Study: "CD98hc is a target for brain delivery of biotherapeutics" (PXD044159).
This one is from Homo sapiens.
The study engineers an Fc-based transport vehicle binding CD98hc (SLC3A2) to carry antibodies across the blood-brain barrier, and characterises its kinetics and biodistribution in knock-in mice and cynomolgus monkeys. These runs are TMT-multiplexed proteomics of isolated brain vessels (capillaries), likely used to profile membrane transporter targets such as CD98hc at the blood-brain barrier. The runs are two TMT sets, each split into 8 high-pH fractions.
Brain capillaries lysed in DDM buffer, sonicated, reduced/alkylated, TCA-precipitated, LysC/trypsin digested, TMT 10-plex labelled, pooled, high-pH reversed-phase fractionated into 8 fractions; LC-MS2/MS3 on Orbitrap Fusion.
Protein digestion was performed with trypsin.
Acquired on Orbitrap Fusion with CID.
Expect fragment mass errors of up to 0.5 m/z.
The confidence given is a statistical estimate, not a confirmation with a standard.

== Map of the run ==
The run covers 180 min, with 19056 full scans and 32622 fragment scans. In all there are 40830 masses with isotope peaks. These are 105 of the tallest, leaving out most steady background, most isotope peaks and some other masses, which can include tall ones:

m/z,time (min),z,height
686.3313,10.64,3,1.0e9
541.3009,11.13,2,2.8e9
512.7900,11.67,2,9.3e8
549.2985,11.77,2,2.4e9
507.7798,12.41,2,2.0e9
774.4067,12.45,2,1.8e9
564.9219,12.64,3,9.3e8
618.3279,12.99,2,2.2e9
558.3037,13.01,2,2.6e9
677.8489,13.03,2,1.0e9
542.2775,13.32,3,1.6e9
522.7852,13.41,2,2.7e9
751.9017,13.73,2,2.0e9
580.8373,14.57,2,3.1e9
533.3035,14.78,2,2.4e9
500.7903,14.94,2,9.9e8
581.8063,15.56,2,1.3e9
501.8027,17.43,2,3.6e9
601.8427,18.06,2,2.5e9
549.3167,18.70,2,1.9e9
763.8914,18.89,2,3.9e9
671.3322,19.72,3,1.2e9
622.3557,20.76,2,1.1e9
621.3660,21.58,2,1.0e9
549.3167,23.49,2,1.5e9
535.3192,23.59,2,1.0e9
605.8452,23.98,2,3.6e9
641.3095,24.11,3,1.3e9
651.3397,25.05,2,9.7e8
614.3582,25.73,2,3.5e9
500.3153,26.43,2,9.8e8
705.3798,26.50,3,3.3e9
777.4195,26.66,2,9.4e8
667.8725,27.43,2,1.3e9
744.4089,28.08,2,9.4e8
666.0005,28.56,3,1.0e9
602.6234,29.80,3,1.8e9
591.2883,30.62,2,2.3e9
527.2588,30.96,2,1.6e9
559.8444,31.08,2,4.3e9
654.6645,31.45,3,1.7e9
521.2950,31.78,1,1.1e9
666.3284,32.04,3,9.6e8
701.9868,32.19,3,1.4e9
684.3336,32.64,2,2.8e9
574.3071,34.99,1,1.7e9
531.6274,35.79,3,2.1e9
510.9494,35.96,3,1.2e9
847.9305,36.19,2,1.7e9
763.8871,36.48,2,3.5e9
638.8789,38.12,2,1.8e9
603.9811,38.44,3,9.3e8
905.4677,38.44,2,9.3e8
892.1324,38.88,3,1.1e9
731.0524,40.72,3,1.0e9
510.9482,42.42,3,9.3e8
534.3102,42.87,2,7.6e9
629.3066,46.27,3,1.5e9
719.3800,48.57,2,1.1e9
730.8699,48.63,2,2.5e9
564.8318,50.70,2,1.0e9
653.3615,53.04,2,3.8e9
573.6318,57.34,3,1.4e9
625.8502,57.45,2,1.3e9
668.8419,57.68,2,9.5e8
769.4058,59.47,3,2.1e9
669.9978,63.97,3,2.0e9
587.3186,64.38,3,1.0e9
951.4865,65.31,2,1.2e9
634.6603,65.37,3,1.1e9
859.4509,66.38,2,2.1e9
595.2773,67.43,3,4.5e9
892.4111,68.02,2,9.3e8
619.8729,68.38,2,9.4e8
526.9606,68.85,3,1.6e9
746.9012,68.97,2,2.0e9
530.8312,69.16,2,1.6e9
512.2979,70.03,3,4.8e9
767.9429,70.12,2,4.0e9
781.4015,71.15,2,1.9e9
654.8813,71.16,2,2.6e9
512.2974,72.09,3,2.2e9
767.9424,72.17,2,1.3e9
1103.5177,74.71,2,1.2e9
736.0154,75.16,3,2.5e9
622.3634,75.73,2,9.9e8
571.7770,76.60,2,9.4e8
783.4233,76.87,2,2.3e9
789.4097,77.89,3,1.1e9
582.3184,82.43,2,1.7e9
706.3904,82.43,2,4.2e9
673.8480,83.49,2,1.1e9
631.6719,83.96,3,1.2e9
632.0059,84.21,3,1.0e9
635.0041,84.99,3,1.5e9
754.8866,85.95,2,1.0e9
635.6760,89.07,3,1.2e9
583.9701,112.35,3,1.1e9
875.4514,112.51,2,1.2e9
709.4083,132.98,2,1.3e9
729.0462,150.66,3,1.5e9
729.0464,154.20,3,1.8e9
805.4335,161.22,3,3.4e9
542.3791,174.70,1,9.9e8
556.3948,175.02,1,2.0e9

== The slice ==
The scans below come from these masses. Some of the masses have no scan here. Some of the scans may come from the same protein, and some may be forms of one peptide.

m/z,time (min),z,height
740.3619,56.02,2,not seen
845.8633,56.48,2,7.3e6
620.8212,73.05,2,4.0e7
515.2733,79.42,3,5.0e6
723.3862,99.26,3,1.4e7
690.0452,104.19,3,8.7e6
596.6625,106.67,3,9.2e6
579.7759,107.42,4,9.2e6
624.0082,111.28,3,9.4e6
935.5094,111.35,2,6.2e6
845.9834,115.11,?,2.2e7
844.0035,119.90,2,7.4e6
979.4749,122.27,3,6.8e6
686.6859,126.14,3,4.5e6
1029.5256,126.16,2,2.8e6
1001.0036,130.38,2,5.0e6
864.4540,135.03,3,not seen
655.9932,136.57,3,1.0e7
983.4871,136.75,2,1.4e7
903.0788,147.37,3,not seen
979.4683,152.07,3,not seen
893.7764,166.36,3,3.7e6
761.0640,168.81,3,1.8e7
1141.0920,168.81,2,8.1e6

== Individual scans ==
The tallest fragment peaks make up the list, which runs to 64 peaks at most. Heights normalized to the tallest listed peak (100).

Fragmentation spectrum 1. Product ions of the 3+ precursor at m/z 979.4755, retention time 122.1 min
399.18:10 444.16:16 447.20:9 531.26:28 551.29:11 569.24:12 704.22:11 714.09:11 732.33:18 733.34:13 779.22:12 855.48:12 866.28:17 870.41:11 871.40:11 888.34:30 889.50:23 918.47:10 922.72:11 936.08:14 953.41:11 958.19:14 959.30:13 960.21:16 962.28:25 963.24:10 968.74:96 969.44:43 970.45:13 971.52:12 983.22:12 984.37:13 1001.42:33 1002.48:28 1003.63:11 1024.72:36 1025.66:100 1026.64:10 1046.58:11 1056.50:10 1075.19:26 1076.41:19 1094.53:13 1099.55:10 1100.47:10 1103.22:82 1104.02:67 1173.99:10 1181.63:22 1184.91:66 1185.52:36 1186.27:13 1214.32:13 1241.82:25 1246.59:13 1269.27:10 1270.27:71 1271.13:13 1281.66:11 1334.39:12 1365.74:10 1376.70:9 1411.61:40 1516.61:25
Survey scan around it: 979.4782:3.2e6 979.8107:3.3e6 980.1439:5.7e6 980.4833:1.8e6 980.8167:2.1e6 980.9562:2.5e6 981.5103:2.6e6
Assignment: SPDVGLYGVIPEC[Carbamidomethyl]GETYHSDLAEAK[TMT6plex], probability 90%
Source protein: Ras GTPase-activating-like protein IQGAP1 (IQGAP1, P46940)
Labelled peaks: b4 at 399.18, y2 at 447.20, b6-H2O at 551.29, b6 at 569.24, b7 at 732.33, y13^2+ at 855.48, b9-H2O at 870.41, b9 at 888.34, y7 at 962.28, y7 isotope at 963.24, y15^2+ at 968.74, b10 at 1001.42, y16^2+ at 1024.72, y8 at 1099.55, y18^2+ at 1103.22, y19^2+ at 1184.91, y23^2+ at 1376.70

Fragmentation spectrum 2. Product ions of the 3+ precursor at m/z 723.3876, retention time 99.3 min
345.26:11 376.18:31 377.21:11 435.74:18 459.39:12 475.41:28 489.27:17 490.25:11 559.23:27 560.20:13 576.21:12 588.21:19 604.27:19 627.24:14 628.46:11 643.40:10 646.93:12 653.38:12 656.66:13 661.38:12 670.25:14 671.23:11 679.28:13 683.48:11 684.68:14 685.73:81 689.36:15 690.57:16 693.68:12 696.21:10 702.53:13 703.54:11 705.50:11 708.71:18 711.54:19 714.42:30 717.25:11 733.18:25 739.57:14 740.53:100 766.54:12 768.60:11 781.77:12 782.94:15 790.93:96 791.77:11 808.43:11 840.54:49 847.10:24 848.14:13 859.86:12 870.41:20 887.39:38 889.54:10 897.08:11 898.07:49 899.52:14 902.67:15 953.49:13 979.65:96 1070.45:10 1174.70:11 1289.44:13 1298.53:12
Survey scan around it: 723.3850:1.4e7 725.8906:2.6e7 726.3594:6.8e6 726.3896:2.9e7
Assignment: LPYDVTPEQALAHEEVK[TMT6plex], probability 99%
Source protein: Ras GTPase-activating-like protein IQGAP1 (IQGAP1, P46940)
Labelled peaks: y1 at 376.18, y1 isotope at 377.21, y5^2+ at 435.74, y2 at 475.41, b4 at 489.27, b5 at 588.21, y3 at 604.27, y9^2+ at 627.24, y16^3+ at 685.73, b6 at 689.36, y4 at 733.18, y11^2+ at 740.53, b14^2+ at 782.94, y12^2+ at 790.93, y13^2+ at 840.54, y5 at 870.41, b16^2+ at 897.08, y14^2+ at 898.07, y15^2+ at 979.65, b12 at 1298.53

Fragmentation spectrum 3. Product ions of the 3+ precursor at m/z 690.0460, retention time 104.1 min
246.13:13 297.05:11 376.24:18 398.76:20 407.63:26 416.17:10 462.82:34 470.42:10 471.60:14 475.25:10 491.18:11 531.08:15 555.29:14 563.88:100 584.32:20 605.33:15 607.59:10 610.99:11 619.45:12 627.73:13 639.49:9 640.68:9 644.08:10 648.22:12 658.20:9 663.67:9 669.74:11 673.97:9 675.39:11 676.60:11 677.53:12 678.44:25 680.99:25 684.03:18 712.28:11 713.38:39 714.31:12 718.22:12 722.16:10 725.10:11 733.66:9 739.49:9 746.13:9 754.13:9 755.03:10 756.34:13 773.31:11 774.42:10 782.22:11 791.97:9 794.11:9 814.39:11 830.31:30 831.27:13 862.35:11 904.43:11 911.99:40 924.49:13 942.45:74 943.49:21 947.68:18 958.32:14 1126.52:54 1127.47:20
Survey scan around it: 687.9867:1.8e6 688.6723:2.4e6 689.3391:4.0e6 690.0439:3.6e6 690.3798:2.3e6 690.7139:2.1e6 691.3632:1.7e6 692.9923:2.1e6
Assignment: [TMT6plex]-AVAIETQPAQGELDAVAR, probability 99%
Source protein: Microtubule-associated protein 6 (MAP6, Q96JE9)
Labelled peaks: y2 at 246.13, y4 at 416.17, y5 at 531.08, y11^2+ at 563.88, b4 at 584.32, y12^2+ at 627.73, b11-H2O^2+ at 639.49, b11^2+ at 648.22, y13^2+ at 678.44, parent-H2O^3+ at 684.03, b5 at 713.38, b5 isotope at 714.31, y7-NH3 at 756.34, y7 at 773.31, b6 at 814.39, y8 at 830.31, y8 isotope at 831.27, b15^2+ at 862.35, b16^2+ at 911.99, b7-H2O at 924.49, b7 at 942.45, b7 isotope at 943.49, b17^2+ at 947.68, y11 at 1126.52, y11 isotope at 1127.47

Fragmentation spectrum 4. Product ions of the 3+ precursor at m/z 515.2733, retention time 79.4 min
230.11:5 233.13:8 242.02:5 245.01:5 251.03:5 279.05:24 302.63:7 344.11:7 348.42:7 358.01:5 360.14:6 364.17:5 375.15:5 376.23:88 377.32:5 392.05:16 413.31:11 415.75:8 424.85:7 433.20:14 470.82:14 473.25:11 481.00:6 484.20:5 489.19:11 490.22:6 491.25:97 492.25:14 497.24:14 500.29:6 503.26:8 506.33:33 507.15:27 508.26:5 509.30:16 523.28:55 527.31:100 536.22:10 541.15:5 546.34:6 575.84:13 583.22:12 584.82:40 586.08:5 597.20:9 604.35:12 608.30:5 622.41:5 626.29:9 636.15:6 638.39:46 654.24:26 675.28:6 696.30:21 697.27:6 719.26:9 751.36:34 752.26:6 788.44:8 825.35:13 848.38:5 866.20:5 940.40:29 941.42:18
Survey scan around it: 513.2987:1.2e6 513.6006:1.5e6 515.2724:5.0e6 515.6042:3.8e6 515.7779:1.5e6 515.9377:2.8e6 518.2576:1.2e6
Assignment: HSNLMLEDLDK[TMT6plex], probability 90%
Source protein: Protein 4.1 (EPB41, P11171)
Labelled peaks: y3^2+ at 302.63, y4^2+ at 360.14, y1 at 376.23, y1 isotope at 377.32, b7^2+ at 413.31, y5^2+ at 424.85, b8^2+ at 470.82, y2-H2O at 473.25, y2 at 491.25, y2 isotope at 492.25, parent-H2O^3+ at 509.30, b9^2+ at 527.31, b10-H2O^2+ at 575.84, b5 at 583.22, b10^2+ at 584.82, y3 at 604.35, b6 at 696.30, b6 isotope at 697.27, y4 at 719.26, b7 at 825.35, y5 at 848.38, b8 at 940.40, b8 isotope at 941.42

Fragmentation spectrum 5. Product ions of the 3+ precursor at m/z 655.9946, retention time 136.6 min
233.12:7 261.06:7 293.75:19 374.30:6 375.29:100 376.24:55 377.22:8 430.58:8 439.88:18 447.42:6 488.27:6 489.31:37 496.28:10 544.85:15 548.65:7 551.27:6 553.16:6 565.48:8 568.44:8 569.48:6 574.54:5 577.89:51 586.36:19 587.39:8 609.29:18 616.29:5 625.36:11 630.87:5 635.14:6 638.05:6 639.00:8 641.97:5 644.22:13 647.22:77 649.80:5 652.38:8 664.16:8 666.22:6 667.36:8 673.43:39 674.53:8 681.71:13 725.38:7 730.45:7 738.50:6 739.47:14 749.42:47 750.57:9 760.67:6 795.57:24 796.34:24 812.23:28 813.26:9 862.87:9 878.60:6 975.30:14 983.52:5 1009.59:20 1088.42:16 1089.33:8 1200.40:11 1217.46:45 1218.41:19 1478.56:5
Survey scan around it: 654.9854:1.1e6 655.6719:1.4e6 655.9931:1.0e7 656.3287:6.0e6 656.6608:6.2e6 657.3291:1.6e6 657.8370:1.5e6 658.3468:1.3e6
Assignment: YEEENFYLEPYLK[TMT6plex], probability 99%
Source protein: Cytochrome b-c1 complex subunit 7 (UQCRB, P14927)
Labelled peaks: y4^2+ at 375.29, y1 at 376.24, y1 isotope at 377.22, y5^2+ at 439.88, y2 at 489.31, y6^2+ at 496.28, b8^2+ at 544.85, b4 at 551.27, y7^2+ at 577.89, b9^2+ at 609.29, b5-H2O at 647.22, y3 at 652.38, b11-H2O^2+ at 730.45, b11^2+ at 739.47, y4 at 749.42, y4 isotope at 750.57, b6 at 812.23, b6 isotope at 813.26, y5 at 878.60, b7 at 975.30, b8 at 1088.42, b8 isotope at 1089.33, b9-NH3 at 1200.40, b9 at 1217.46, b9 isotope at 1218.41

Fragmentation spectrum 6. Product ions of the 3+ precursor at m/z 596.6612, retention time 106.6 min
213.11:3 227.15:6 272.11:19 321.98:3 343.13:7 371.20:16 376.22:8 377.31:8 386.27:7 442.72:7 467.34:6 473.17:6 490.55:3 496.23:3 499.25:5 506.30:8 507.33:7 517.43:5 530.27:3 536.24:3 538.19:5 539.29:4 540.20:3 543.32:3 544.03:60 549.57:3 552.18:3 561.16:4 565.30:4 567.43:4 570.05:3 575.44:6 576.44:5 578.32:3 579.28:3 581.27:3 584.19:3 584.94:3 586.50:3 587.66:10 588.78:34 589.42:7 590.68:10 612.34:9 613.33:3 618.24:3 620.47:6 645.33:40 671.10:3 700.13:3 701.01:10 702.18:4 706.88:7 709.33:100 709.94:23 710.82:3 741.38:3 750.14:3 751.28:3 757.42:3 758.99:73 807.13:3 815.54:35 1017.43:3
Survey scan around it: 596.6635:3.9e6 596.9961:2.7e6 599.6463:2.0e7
Assignment: SALVQIYELEEHK[TMT6plex], probability 99%
Source protein: 5'-AMP-activated protein kinase subunit gamma-1 (PRKAG1, P54619)
Labelled peaks: b3 at 272.11, b4 at 371.20, y1 at 376.22, b5 at 499.25, y10^3+ at 506.30, y11^3+ at 544.03, y7^2+ at 588.78, parent-H2O^3+ at 590.68, b6 at 612.34, b6 isotope at 613.33, y8^2+ at 645.33, b12^2+ at 706.88, y9^2+ at 709.33, y10^2+ at 758.99, y11^2+ at 815.54, b9 at 1017.43

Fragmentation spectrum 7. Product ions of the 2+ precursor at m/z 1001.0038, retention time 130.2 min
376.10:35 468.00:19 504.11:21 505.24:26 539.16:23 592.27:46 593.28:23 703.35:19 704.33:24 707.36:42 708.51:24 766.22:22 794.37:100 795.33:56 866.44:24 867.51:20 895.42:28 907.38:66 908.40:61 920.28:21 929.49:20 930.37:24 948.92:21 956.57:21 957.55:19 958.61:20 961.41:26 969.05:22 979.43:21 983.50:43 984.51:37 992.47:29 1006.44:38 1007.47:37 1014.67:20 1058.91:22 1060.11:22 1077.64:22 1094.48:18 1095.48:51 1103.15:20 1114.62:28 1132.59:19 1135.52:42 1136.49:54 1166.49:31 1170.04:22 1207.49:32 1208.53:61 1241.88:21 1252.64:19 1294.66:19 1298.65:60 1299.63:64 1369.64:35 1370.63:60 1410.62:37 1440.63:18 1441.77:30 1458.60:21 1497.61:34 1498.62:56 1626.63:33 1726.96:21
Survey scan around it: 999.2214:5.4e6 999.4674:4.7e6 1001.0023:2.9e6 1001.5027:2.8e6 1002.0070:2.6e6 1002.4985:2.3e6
Assignment: FQDLGAAYEVLSDSEK[TMT6plex], probability 99%
Source protein: DnaJ homolog subfamily B member 11 (DNAJB11, Q9UBS4)
Labelled peaks: y1 at 376.10, b4 at 504.11, y2 at 505.24, y3 at 592.27, y3 isotope at 593.28, b7 at 703.35, y4 at 707.36, y4 isotope at 708.51, y5 at 794.37, y5 isotope at 795.33, b8 at 866.44, y6 at 907.38, y7 at 1006.44, b10 at 1094.48, y8 at 1135.52, b11 at 1207.49, b12 at 1294.66, y9 at 1298.65, y10 at 1369.64, y11 at 1440.63, y12 at 1497.61

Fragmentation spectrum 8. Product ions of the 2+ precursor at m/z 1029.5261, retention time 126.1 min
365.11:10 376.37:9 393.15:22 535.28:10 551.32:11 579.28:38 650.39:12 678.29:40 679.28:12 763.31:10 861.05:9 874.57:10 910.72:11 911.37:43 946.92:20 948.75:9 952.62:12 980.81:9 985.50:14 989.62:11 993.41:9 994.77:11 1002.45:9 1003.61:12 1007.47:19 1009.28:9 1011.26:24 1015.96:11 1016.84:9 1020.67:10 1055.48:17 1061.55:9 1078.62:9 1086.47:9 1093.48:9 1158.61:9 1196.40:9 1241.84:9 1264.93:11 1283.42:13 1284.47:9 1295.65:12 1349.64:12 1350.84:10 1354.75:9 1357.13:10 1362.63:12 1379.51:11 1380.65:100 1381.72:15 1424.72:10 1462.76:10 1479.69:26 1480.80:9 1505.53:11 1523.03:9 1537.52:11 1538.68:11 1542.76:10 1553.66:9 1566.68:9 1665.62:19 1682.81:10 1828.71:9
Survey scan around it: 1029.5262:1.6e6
Assignment: [TMT6plex]-YWVPVEYEEEEK[TMT6plex], probability 99%
Source protein: Protein flightless-1 homolog (FLII, Q13045)
Labelled peaks: a1 at 365.11, y1 at 376.37, b1 at 393.15, a2 at 551.32, b2 at 579.28, a3 at 650.39, b3 at 678.29, b3 isotope at 679.28, y4 at 763.31, b5 at 874.57, b6-H2O at 985.50, b6 at 1003.61, parent-H2O^2+ at 1020.67, y6 at 1055.48, b8 at 1295.65, y9-H2O at 1362.63, y9 at 1380.65, y9 isotope at 1381.72, b9 at 1424.72, y10 at 1479.69, y10 isotope at 1480.80, b10 at 1553.66, b11 at 1682.81

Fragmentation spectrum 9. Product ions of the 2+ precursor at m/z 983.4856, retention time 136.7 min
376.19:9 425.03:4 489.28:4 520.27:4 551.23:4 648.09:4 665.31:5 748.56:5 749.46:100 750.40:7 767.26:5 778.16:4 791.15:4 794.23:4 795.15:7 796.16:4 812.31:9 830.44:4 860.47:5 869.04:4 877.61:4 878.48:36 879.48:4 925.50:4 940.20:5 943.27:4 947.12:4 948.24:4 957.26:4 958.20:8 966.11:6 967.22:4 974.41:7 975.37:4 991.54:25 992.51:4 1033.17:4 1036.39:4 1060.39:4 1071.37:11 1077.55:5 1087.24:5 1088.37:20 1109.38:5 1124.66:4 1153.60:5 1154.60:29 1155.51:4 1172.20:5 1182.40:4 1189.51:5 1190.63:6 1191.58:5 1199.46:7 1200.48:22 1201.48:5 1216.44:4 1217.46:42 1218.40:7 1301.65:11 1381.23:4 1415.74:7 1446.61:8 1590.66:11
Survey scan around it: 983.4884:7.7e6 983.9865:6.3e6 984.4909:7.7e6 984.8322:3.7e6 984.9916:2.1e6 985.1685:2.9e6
Same neutral mass as scan 5, in a different charge state and at about the same time. Recurring here: scan 5's b6, b7, b8, b9, y1, y2, y4 and y5.
Assignment: YEEENFYLEPYLK[TMT6plex], probability 99%
Source protein: Cytochrome b-c1 complex subunit 7 (UQCRB, P14927)
Labelled peaks: y1 at 376.19, y2 at 489.28, b4 at 551.23, b5-NH3 at 648.09, b5 at 665.31, y4 at 749.46, y4 isotope at 750.40, b6-H2O at 794.23, b6-NH3 at 795.15, b6-NH3 isotope at 796.16, b6 at 812.31, y5-H2O at 860.47, y5 at 878.48, y5 isotope at 879.48, b7-H2O at 957.26, b7 at 975.37, y6 at 991.54, y6 isotope at 992.51, a8 at 1060.39, b8-NH3 at 1071.37, b8 at 1088.37, y7 at 1154.60, y7 isotope at 1155.51, a9 at 1189.51, b9-H2O at 1199.46, b9-NH3 at 1200.48, b9-NH3 isotope at 1201.48, b9 at 1217.46, b9 isotope at 1218.40, y8 at 1301.65, y9 at 1415.74, b12 at 1590.66

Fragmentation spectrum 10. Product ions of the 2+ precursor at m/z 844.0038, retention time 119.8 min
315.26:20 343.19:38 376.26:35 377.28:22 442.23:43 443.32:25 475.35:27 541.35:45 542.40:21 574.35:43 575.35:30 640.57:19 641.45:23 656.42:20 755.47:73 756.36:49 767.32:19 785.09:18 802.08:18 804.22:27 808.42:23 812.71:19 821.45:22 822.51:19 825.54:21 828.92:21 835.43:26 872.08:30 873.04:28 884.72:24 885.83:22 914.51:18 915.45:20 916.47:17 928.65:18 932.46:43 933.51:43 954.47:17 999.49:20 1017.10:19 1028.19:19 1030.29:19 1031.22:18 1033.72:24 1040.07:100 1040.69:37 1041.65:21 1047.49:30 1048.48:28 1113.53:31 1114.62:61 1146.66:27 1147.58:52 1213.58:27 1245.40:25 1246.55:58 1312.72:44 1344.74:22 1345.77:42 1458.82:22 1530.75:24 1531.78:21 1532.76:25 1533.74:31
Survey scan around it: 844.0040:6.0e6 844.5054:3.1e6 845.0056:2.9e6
Assignment: [TMT6plex]-LVVVDENDVVK[TMT6plex], probability 99%
Source protein: 5'-AMP-activated protein kinase subunit gamma-1 (PRKAG1, P54619)
Labelled peaks: a1 at 315.26, b1 at 343.19, y1 at 376.26, b2 at 442.23, y2 at 475.35, b3 at 541.35, b3 isotope at 542.40, y3 at 574.35, b5 at 755.47, y6-H2O at 914.51, y6-NH3 at 915.45, y6 at 932.46, y7 at 1047.49, b8 at 1113.53, y8 at 1146.66, y10 at 1344.74

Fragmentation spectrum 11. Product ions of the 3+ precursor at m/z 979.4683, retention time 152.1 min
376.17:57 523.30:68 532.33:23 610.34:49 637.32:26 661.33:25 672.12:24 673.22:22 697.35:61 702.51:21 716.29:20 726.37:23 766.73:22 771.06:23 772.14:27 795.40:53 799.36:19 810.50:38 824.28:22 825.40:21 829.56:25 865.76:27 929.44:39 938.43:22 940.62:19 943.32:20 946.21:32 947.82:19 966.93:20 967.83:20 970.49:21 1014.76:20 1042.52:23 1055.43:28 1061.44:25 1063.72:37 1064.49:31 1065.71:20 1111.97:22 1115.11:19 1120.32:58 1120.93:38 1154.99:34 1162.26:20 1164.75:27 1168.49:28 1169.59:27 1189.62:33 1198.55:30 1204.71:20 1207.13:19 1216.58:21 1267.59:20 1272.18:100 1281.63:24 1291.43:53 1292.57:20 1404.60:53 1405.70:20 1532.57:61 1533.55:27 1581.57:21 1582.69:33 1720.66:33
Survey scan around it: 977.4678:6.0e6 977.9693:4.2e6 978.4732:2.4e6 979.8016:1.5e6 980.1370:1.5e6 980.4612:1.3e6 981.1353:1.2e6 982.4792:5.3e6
Assignment: [TMT6plex]-NQDETEDTELQGMNEYLSSFK[TMT6plex], probability 99%
Source protein: Chromodomain-helicase-DNA-binding protein 4 (CHD4, Q14839)
Labelled peaks: y1 at 376.17, y2 at 523.30, y3 at 610.34, y4 at 697.35, b4 at 716.29, b11^2+ or y11^2+ at 766.73, b12^2+ at 795.40, b5-H2O at 799.36, y5 at 810.50, y14^2+ at 938.43, b6 at 946.21, b7 at 1061.44, b16^2+ at 1063.72, b17^2+ at 1120.32, b18-H2O^2+ at 1154.99, b19-H2O^2+ or y8-H2O at 1198.55, y8 at 1216.58, b20-H2O^2+ at 1272.18, b9 at 1291.43, b9 isotope at 1292.57, y10 at 1404.60, y10 isotope at 1405.70, b11 at 1532.57, b11 isotope at 1533.55, b13 at 1720.66

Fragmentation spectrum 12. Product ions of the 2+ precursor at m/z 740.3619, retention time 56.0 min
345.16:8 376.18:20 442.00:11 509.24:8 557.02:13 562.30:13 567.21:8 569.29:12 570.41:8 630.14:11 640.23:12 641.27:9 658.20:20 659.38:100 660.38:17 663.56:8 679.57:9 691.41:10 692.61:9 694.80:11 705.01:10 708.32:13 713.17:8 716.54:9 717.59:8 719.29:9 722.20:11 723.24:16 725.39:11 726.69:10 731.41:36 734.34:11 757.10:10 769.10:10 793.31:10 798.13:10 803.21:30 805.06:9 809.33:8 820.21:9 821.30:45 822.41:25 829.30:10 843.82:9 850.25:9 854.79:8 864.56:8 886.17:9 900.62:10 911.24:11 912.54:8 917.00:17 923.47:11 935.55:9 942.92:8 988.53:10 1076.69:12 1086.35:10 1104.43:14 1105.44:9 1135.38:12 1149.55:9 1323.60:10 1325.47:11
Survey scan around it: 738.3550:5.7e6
Assignment: YYDDTYPSVK[TMT6plex], probability 99%
Source protein: Coatomer subunit zeta-1 (COPZ1, P61923)
Labelled peaks: y1 at 376.18, b3 at 442.00, b4 at 557.02, y3 at 562.30, b5-H2O at 640.23, b5 at 658.20, y4 at 659.38, y4 isotope at 660.38, parent-H2O^2+ at 731.41, b6-H2O at 803.21, b6 at 821.30, y5 at 822.41, y6 at 923.47, b9-H2O at 1086.35, b9 at 1104.43, b9 isotope at 1105.44

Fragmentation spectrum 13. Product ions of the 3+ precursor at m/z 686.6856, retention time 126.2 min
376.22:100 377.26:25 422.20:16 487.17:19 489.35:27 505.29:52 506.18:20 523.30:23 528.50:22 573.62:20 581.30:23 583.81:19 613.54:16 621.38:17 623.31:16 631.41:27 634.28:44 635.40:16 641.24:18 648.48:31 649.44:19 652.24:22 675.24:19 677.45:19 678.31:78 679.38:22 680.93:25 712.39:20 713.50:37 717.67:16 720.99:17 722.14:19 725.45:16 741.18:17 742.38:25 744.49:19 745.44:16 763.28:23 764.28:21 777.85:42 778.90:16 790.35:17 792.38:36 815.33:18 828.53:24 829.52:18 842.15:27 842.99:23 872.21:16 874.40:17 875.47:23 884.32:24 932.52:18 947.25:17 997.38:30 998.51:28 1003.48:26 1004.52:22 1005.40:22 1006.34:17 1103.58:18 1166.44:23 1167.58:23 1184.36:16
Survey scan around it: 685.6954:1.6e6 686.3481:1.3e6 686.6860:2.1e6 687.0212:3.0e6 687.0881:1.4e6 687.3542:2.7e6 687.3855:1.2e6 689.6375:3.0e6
The same neutral mass as scan 8, at another charge and at about the same time. The peaks in common include that scan's b3, b5, b6, y1 and y4.
Assignment: [TMT6plex]-YWVPVEYEEEEK[TMT6plex], probability 99%
Source protein: Protein flightless-1 homolog (FLII, Q13045)
Labelled peaks: y1 at 376.22, y1 isotope at 377.26, y2 at 505.29, y2 isotope at 506.18, y6^2+ at 528.50, b7^2+ or y7-H2O^2+ at 583.81, y3 at 634.28, y3 isotope at 635.40, b8^2+ at 648.48, b3 at 678.31, b3 isotope at 679.38, parent-H2O^3+ at 680.93, y4 at 763.28, b10^2+ at 777.85, b5 at 874.40, b6 at 1003.48, y7-H2O or b7 at 1166.44

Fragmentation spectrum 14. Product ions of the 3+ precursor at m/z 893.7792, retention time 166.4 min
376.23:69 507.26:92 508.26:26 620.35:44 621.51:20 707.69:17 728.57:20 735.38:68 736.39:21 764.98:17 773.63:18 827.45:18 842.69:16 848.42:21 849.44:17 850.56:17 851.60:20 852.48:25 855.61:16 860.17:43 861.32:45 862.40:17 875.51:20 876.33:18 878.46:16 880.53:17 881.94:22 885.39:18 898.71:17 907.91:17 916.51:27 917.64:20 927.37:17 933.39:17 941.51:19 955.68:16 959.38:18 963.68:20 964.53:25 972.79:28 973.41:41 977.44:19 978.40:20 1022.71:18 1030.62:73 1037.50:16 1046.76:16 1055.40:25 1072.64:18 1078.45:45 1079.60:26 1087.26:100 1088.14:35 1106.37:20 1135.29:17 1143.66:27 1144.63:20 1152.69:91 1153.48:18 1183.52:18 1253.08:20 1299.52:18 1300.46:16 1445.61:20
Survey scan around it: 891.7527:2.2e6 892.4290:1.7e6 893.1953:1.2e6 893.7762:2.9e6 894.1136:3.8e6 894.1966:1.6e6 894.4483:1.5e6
Assignment: FVHLLDQSDQDFQEELDLMK[TMT6plex], probability 99%
Source protein: Ras GTPase-activating-like protein IQGAP1 (IQGAP1, P46940)
Labelled peaks: y1 at 376.23, y2 at 507.26, y2 isotope at 508.26, y3 at 620.35, y3 isotope at 621.51, y4 at 735.38, y4 isotope at 736.39, y5 at 848.42, y12-H2O^2+ at 861.32, b15^2+ at 916.51, b16^2+ at 973.41, y6 at 977.44, y14^2+ at 978.40, b17^2+ at 1030.62, b9-H2O at 1037.50, b9 at 1055.40, b18-H2O^2+ or b18-NH3^2+ at 1078.45, b18^2+ at 1087.26, b19-H2O^2+ at 1143.66, b19^2+ at 1152.69, b10 at 1183.52, b12 at 1445.61

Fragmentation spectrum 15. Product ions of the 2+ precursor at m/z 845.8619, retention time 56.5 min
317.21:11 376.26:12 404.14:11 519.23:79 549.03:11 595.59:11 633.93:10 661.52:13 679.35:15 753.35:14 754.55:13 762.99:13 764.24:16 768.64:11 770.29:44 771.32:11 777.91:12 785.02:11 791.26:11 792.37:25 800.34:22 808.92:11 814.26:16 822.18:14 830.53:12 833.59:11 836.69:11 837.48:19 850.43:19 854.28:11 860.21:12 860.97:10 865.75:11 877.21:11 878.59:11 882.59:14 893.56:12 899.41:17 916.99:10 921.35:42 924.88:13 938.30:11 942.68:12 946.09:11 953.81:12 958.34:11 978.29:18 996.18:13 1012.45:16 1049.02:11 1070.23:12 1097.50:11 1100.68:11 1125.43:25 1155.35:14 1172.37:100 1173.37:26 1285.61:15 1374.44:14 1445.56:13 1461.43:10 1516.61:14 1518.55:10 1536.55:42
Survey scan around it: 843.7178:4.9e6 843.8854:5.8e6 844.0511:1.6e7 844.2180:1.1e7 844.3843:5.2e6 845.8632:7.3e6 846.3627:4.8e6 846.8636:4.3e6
Assignment: [TMT6plex]-SSDC[Carbamidomethyl]IEGFC[Carbamidomethyl]C[Carbamidomethyl]AR, probability 99%
Source protein: Dickkopf-related protein 2 (DKK2, Q9UBU2)
Labelled peaks: b1 at 317.21, a2 at 376.26, b2 at 404.14, b3 at 519.23, b4 at 679.35, y6-NH3 at 753.35, a5 at 764.24, y6 at 770.29, y6 isotope at 771.32, b5 at 792.37, parent-H2O^2+ at 836.69, y7 at 899.41, b6 at 921.35, b7 at 978.29, y8 at 1012.45, b8 at 1125.43, y9 at 1172.37, y9 isotope at 1173.37, b9 at 1285.61, y11 at 1374.44, b10 at 1445.56, b11 at 1516.61

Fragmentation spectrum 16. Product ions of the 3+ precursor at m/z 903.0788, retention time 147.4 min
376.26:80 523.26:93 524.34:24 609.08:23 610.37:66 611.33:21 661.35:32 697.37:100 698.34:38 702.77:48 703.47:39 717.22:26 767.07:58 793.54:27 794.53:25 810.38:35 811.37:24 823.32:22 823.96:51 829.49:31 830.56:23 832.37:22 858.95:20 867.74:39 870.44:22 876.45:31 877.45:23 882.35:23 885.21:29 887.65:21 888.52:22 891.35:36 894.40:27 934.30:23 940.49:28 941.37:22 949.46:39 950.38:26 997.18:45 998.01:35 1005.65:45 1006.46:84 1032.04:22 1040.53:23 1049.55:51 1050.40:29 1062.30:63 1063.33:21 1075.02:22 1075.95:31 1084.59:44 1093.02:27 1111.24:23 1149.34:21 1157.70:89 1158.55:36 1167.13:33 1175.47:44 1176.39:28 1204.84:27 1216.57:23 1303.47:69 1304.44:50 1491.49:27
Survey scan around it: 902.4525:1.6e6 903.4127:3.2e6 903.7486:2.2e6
Against scan 11, the neutral mass is about 229.17 Da lighter. The peaks in common include that scan's y1, y2, y3, y4, y5 and y8. Moved by the same mass: scan 11's b6 to 717.22, b7 to 832.37, b9 to 1062.30, b11 to 1303.47, b13 to 1491.49.
Assignment: NQDETEDTELQGMNEYLSSFK[TMT6plex], probability 99%
Source protein: Chromodomain-helicase-DNA-binding protein 4 (CHD4, Q14839)
Labelled peaks: y1 at 376.26, y2 at 523.26, y2 isotope at 524.34, y8^2+ at 609.08, y3 at 610.37, y3 isotope at 611.33, y4 at 697.37, y4 isotope at 698.34, y10^2+ at 702.77, b6 at 717.22, y11^2+ at 767.07, y5 at 810.38, y12^2+ at 823.32, b7 at 832.37, b15-H2O^2+ at 858.95, b15^2+ at 867.74, b16-H2O^2+ at 940.49, b16^2+ at 949.46, b18-H2O^2+ at 1040.53, b18^2+ at 1049.55, b9 at 1062.30, b9 isotope at 1063.33, b19^2+ at 1093.02, y17^2+ at 1111.24, b10 or y18^2+ at 1175.47, y8 at 1216.57, b11 at 1303.47, b11 isotope at 1304.44, b13 at 1491.49

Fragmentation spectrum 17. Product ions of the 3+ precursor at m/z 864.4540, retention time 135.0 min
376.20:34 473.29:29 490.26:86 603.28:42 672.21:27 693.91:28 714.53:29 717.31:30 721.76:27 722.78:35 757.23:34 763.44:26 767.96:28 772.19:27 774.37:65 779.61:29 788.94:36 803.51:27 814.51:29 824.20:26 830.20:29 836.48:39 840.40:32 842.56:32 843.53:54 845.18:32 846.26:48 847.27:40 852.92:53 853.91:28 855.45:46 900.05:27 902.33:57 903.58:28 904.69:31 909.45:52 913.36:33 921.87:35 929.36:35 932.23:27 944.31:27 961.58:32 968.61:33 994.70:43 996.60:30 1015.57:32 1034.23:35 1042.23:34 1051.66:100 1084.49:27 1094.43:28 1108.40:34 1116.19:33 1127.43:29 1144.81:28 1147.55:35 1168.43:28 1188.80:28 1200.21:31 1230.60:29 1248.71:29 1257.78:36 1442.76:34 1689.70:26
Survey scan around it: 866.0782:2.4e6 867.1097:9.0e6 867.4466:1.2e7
Assignment: ERDVYEELLTQAEIQGNINK[TMT6plex], probability 99%
Source protein: Ras GTPase-activating-like protein IQGAP1 (IQGAP1, P46940)
Labelled peaks: y1 at 376.20, y2-NH3 at 473.29, y2 at 490.26, y3 at 603.28, y10^2+ at 672.21, y4 at 717.31, y11^2+ at 722.78, y5 at 774.37, y12^2+ at 779.61, b13^2+ at 788.94, y13^2+ or b14-H2O^2+ at 836.48, b14^2+ at 845.18, y6 at 902.33, b15^2+ at 909.45, b17^2+ at 994.70, y7 at 1015.57, b8 at 1034.23, b18^2+ at 1051.66, b19^2+ at 1108.40, y8-NH3 at 1127.43, y8 or y18-H2O^2+ at 1144.81, b9 at 1147.55, b10-H2O at 1230.60, b10 at 1248.71, b14 at 1689.70

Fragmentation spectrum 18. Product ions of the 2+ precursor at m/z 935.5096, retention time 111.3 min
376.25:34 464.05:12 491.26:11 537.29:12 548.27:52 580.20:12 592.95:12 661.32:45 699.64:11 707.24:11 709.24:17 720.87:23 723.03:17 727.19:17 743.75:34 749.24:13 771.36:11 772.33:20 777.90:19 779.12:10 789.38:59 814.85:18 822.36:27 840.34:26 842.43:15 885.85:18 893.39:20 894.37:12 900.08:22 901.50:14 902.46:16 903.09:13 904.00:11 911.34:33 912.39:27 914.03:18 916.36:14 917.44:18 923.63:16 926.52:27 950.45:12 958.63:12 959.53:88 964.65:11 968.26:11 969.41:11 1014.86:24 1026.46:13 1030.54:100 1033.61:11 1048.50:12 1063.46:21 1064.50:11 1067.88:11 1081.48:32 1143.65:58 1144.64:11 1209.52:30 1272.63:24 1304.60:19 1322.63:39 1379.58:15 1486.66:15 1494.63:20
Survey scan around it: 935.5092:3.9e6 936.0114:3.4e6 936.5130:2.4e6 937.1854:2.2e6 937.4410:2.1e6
Assignment: VSEGGPAEIAGLQIGDK[TMT6plex], probability 99%
Source protein: Tax1-binding protein 3 (TAX1BP3, O14907)
Labelled peaks: y1 at 376.25, y2 at 491.26, y3 at 548.27, b7-H2O at 580.20, y4 at 661.32, b8-H2O at 709.24, y12^2+ at 720.87, b8 at 727.19, y5-H2O at 771.36, y5-NH3 at 772.33, y14^2+ at 777.90, y5 at 789.38, b9-H2O at 822.36, b9 at 840.34, y15^2+ at 842.43, b10-H2O at 893.39, b10-H2O isotope at 894.37, y6 at 902.46, b10 at 911.34, parent-H2O^2+ at 926.52, b11-H2O at 950.45, y7 at 959.53, b11 at 968.26, y8 at 1030.54, b12-H2O at 1063.46, b12-H2O isotope at 1064.50, b12 at 1081.48, y9 at 1143.65, y9 isotope at 1144.64, b13 at 1209.52, y10 at 1272.63, b14-H2O at 1304.60, b14 at 1322.63, b15 at 1379.58, b16 at 1494.63

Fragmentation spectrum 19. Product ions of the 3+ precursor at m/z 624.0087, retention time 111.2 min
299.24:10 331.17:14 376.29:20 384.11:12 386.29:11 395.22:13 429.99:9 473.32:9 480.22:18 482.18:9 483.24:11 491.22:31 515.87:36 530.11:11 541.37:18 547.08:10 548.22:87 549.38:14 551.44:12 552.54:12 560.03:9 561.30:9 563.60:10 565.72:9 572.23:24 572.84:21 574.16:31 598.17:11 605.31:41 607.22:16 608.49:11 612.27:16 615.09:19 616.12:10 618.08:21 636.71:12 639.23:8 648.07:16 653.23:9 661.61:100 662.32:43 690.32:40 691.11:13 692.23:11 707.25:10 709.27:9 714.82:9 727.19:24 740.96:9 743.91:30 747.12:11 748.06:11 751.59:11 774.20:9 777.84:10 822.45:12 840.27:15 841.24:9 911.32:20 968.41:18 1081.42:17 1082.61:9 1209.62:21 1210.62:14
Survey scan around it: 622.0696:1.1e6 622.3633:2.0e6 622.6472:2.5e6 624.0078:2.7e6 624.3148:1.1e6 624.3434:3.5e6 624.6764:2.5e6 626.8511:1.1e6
The same neutral mass as scan 18, in a different charge state and at about the same time. Recurring here: that scan's b10, b11, b12, b13, y1, y2, y3 and y14^2+.
Assignment: VSEGGPAEIAGLQIGDK[TMT6plex], probability 99%
Source protein: Tax1-binding protein 3 (TAX1BP3, O14907)
Labelled peaks: y4^2+ at 331.17, y1 at 376.29, y5^2+ at 395.22, y7^2+ at 480.22, y2 at 491.22, y8^2+ at 515.87, b12^2+ at 541.37, y3 at 548.22, y3 isotope at 549.38, y9^2+ at 572.23, b7 at 598.17, b13^2+ at 605.31, parent-H2O^3+ at 618.08, y10^2+ at 636.71, b14^2+ at 661.61, b15^2+ at 690.32, b8-H2O at 709.27, b8 at 727.19, b16^2+ at 748.06, y14^2+ at 777.84, b9 at 840.27, b9 isotope at 841.24, b10 at 911.32, b11 at 968.41, b12 at 1081.42, b12 isotope at 1082.61, b13 at 1209.62, b13 isotope at 1210.62

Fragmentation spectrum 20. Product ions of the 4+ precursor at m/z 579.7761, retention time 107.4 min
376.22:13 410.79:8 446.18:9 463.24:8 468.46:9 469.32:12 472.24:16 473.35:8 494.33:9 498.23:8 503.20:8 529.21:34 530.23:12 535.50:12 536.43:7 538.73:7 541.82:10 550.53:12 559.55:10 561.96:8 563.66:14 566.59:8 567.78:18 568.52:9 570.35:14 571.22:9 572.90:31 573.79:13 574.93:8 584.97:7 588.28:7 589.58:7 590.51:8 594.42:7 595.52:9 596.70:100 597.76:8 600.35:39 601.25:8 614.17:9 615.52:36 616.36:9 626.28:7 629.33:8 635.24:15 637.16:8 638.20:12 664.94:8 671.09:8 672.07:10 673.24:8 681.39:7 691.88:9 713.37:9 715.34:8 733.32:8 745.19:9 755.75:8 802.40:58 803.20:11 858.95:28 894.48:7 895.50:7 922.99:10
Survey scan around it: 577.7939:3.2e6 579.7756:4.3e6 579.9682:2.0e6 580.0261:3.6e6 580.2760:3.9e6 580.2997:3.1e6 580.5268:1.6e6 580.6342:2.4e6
Assignment: unknown

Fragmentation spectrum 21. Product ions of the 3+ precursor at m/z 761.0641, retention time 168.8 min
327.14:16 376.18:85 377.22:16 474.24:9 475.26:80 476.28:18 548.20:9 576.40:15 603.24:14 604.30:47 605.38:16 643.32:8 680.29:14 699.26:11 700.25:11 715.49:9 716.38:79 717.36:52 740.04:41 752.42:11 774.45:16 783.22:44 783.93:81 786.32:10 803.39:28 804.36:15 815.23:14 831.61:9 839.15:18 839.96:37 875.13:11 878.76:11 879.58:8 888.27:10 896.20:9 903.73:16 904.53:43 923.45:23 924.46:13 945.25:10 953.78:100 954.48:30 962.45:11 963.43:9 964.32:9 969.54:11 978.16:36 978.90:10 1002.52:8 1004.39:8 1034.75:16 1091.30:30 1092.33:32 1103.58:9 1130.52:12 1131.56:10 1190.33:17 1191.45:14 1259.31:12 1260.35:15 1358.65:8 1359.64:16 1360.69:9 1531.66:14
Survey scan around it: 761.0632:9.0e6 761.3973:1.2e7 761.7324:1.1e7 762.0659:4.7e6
Assignment: NVIFEISPTEEVGDFEVK[TMT6plex], probability 99%
Source protein: Ras GTPase-activating-like protein IQGAP1 (IQGAP1, P46940)
Labelled peaks: b3 at 327.14, y1 at 376.18, y1 isotope at 377.22, b4 at 474.24, y2 at 475.26, y2 isotope at 476.28, y8^2+ at 576.40, b5 at 603.24, y3 at 604.30, y3 isotope at 605.38, b12^2+ at 680.29, b13-H2O^2+ or b6-NH3 at 699.26, b6 at 716.38, y11^2+ at 740.04, y12-H2O^2+ at 774.45, y12^2+ at 783.22, b7-NH3 at 786.32, b7 at 803.39, b7 isotope at 804.36, y13^2+ at 839.96, y14^2+ at 904.53, y6 at 923.45, y6 isotope at 924.46, b17^2+ at 953.78, y15^2+ at 978.16, y16^2+ at 1034.75, b10 at 1130.52, b10 isotope at 1131.56, b12 at 1358.65

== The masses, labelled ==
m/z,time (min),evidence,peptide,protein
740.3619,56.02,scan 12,YYDDTYPSVK[TMT6plex],COPZ1
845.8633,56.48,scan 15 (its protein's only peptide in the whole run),[TMT6plex]-SSDC[Carbamidomethyl]IEGFC[Carbamidomethyl]C[Carbamidomethyl]AR,DKK2 (rests on one peptide)
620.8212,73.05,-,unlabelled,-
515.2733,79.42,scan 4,HSNLMLEDLDK[TMT6plex],EPB41
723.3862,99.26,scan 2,LPYDVTPEQALAHEEVK[TMT6plex],IQGAP1
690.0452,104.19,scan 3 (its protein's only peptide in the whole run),[TMT6plex]-AVAIETQPAQGELDAVAR,MAP6 (rests on one peptide)
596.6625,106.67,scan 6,SALVQIYELEEHK[TMT6plex],PRKAG1
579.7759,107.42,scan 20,unlabelled,-
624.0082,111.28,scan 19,VSEGGPAEIAGLQIGDK[TMT6plex],TAX1BP3
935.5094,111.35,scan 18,VSEGGPAEIAGLQIGDK[TMT6plex],TAX1BP3
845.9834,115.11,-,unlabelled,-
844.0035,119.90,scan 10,[TMT6plex]-LVVVDENDVVK[TMT6plex],PRKAG1
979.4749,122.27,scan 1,SPDVGLYGVIPEC[Carbamidomethyl]GETYHSDLAEAK[TMT6plex],IQGAP1
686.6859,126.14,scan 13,[TMT6plex]-YWVPVEYEEEEK[TMT6plex],FLII
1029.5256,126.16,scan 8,[TMT6plex]-YWVPVEYEEEEK[TMT6plex],FLII
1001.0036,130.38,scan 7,FQDLGAAYEVLSDSEK[TMT6plex],DNAJB11
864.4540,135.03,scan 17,ERDVYEELLTQAEIQGNINK[TMT6plex],IQGAP1
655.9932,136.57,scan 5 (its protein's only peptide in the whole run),YEEENFYLEPYLK[TMT6plex],UQCRB (rests on one peptide)
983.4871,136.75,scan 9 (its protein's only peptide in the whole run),YEEENFYLEPYLK[TMT6plex],UQCRB (rests on one peptide)
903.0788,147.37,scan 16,NQDETEDTELQGMNEYLSSFK[TMT6plex],CHD4
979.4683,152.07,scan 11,[TMT6plex]-NQDETEDTELQGMNEYLSSFK[TMT6plex],CHD4
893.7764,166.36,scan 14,FVHLLDQSDQDFQEELDLMK[TMT6plex],IQGAP1
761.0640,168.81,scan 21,NVIFEISPTEEVGDFEVK[TMT6plex],IQGAP1
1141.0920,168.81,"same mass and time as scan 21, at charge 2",NVIFEISPTEEVGDFEVK[TMT6plex],IQGAP1

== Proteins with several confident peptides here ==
- Scans 1, 2, 14, 17 and 21: 5 peptides of Ras GTPase-activating-like protein IQGAP1 (IQGAP1, P46940). These scans cover residues 283-302, 648-672, 872-891, 1112-1128 and 1587-1604 of its 1657 residues.
- Scans 6 and 10: 2 peptides of 5'-AMP-activated protein kinase subunit gamma-1 (PRKAG1, P54619). These scans cover residues 101-113 and 300-310 of its 331 residues.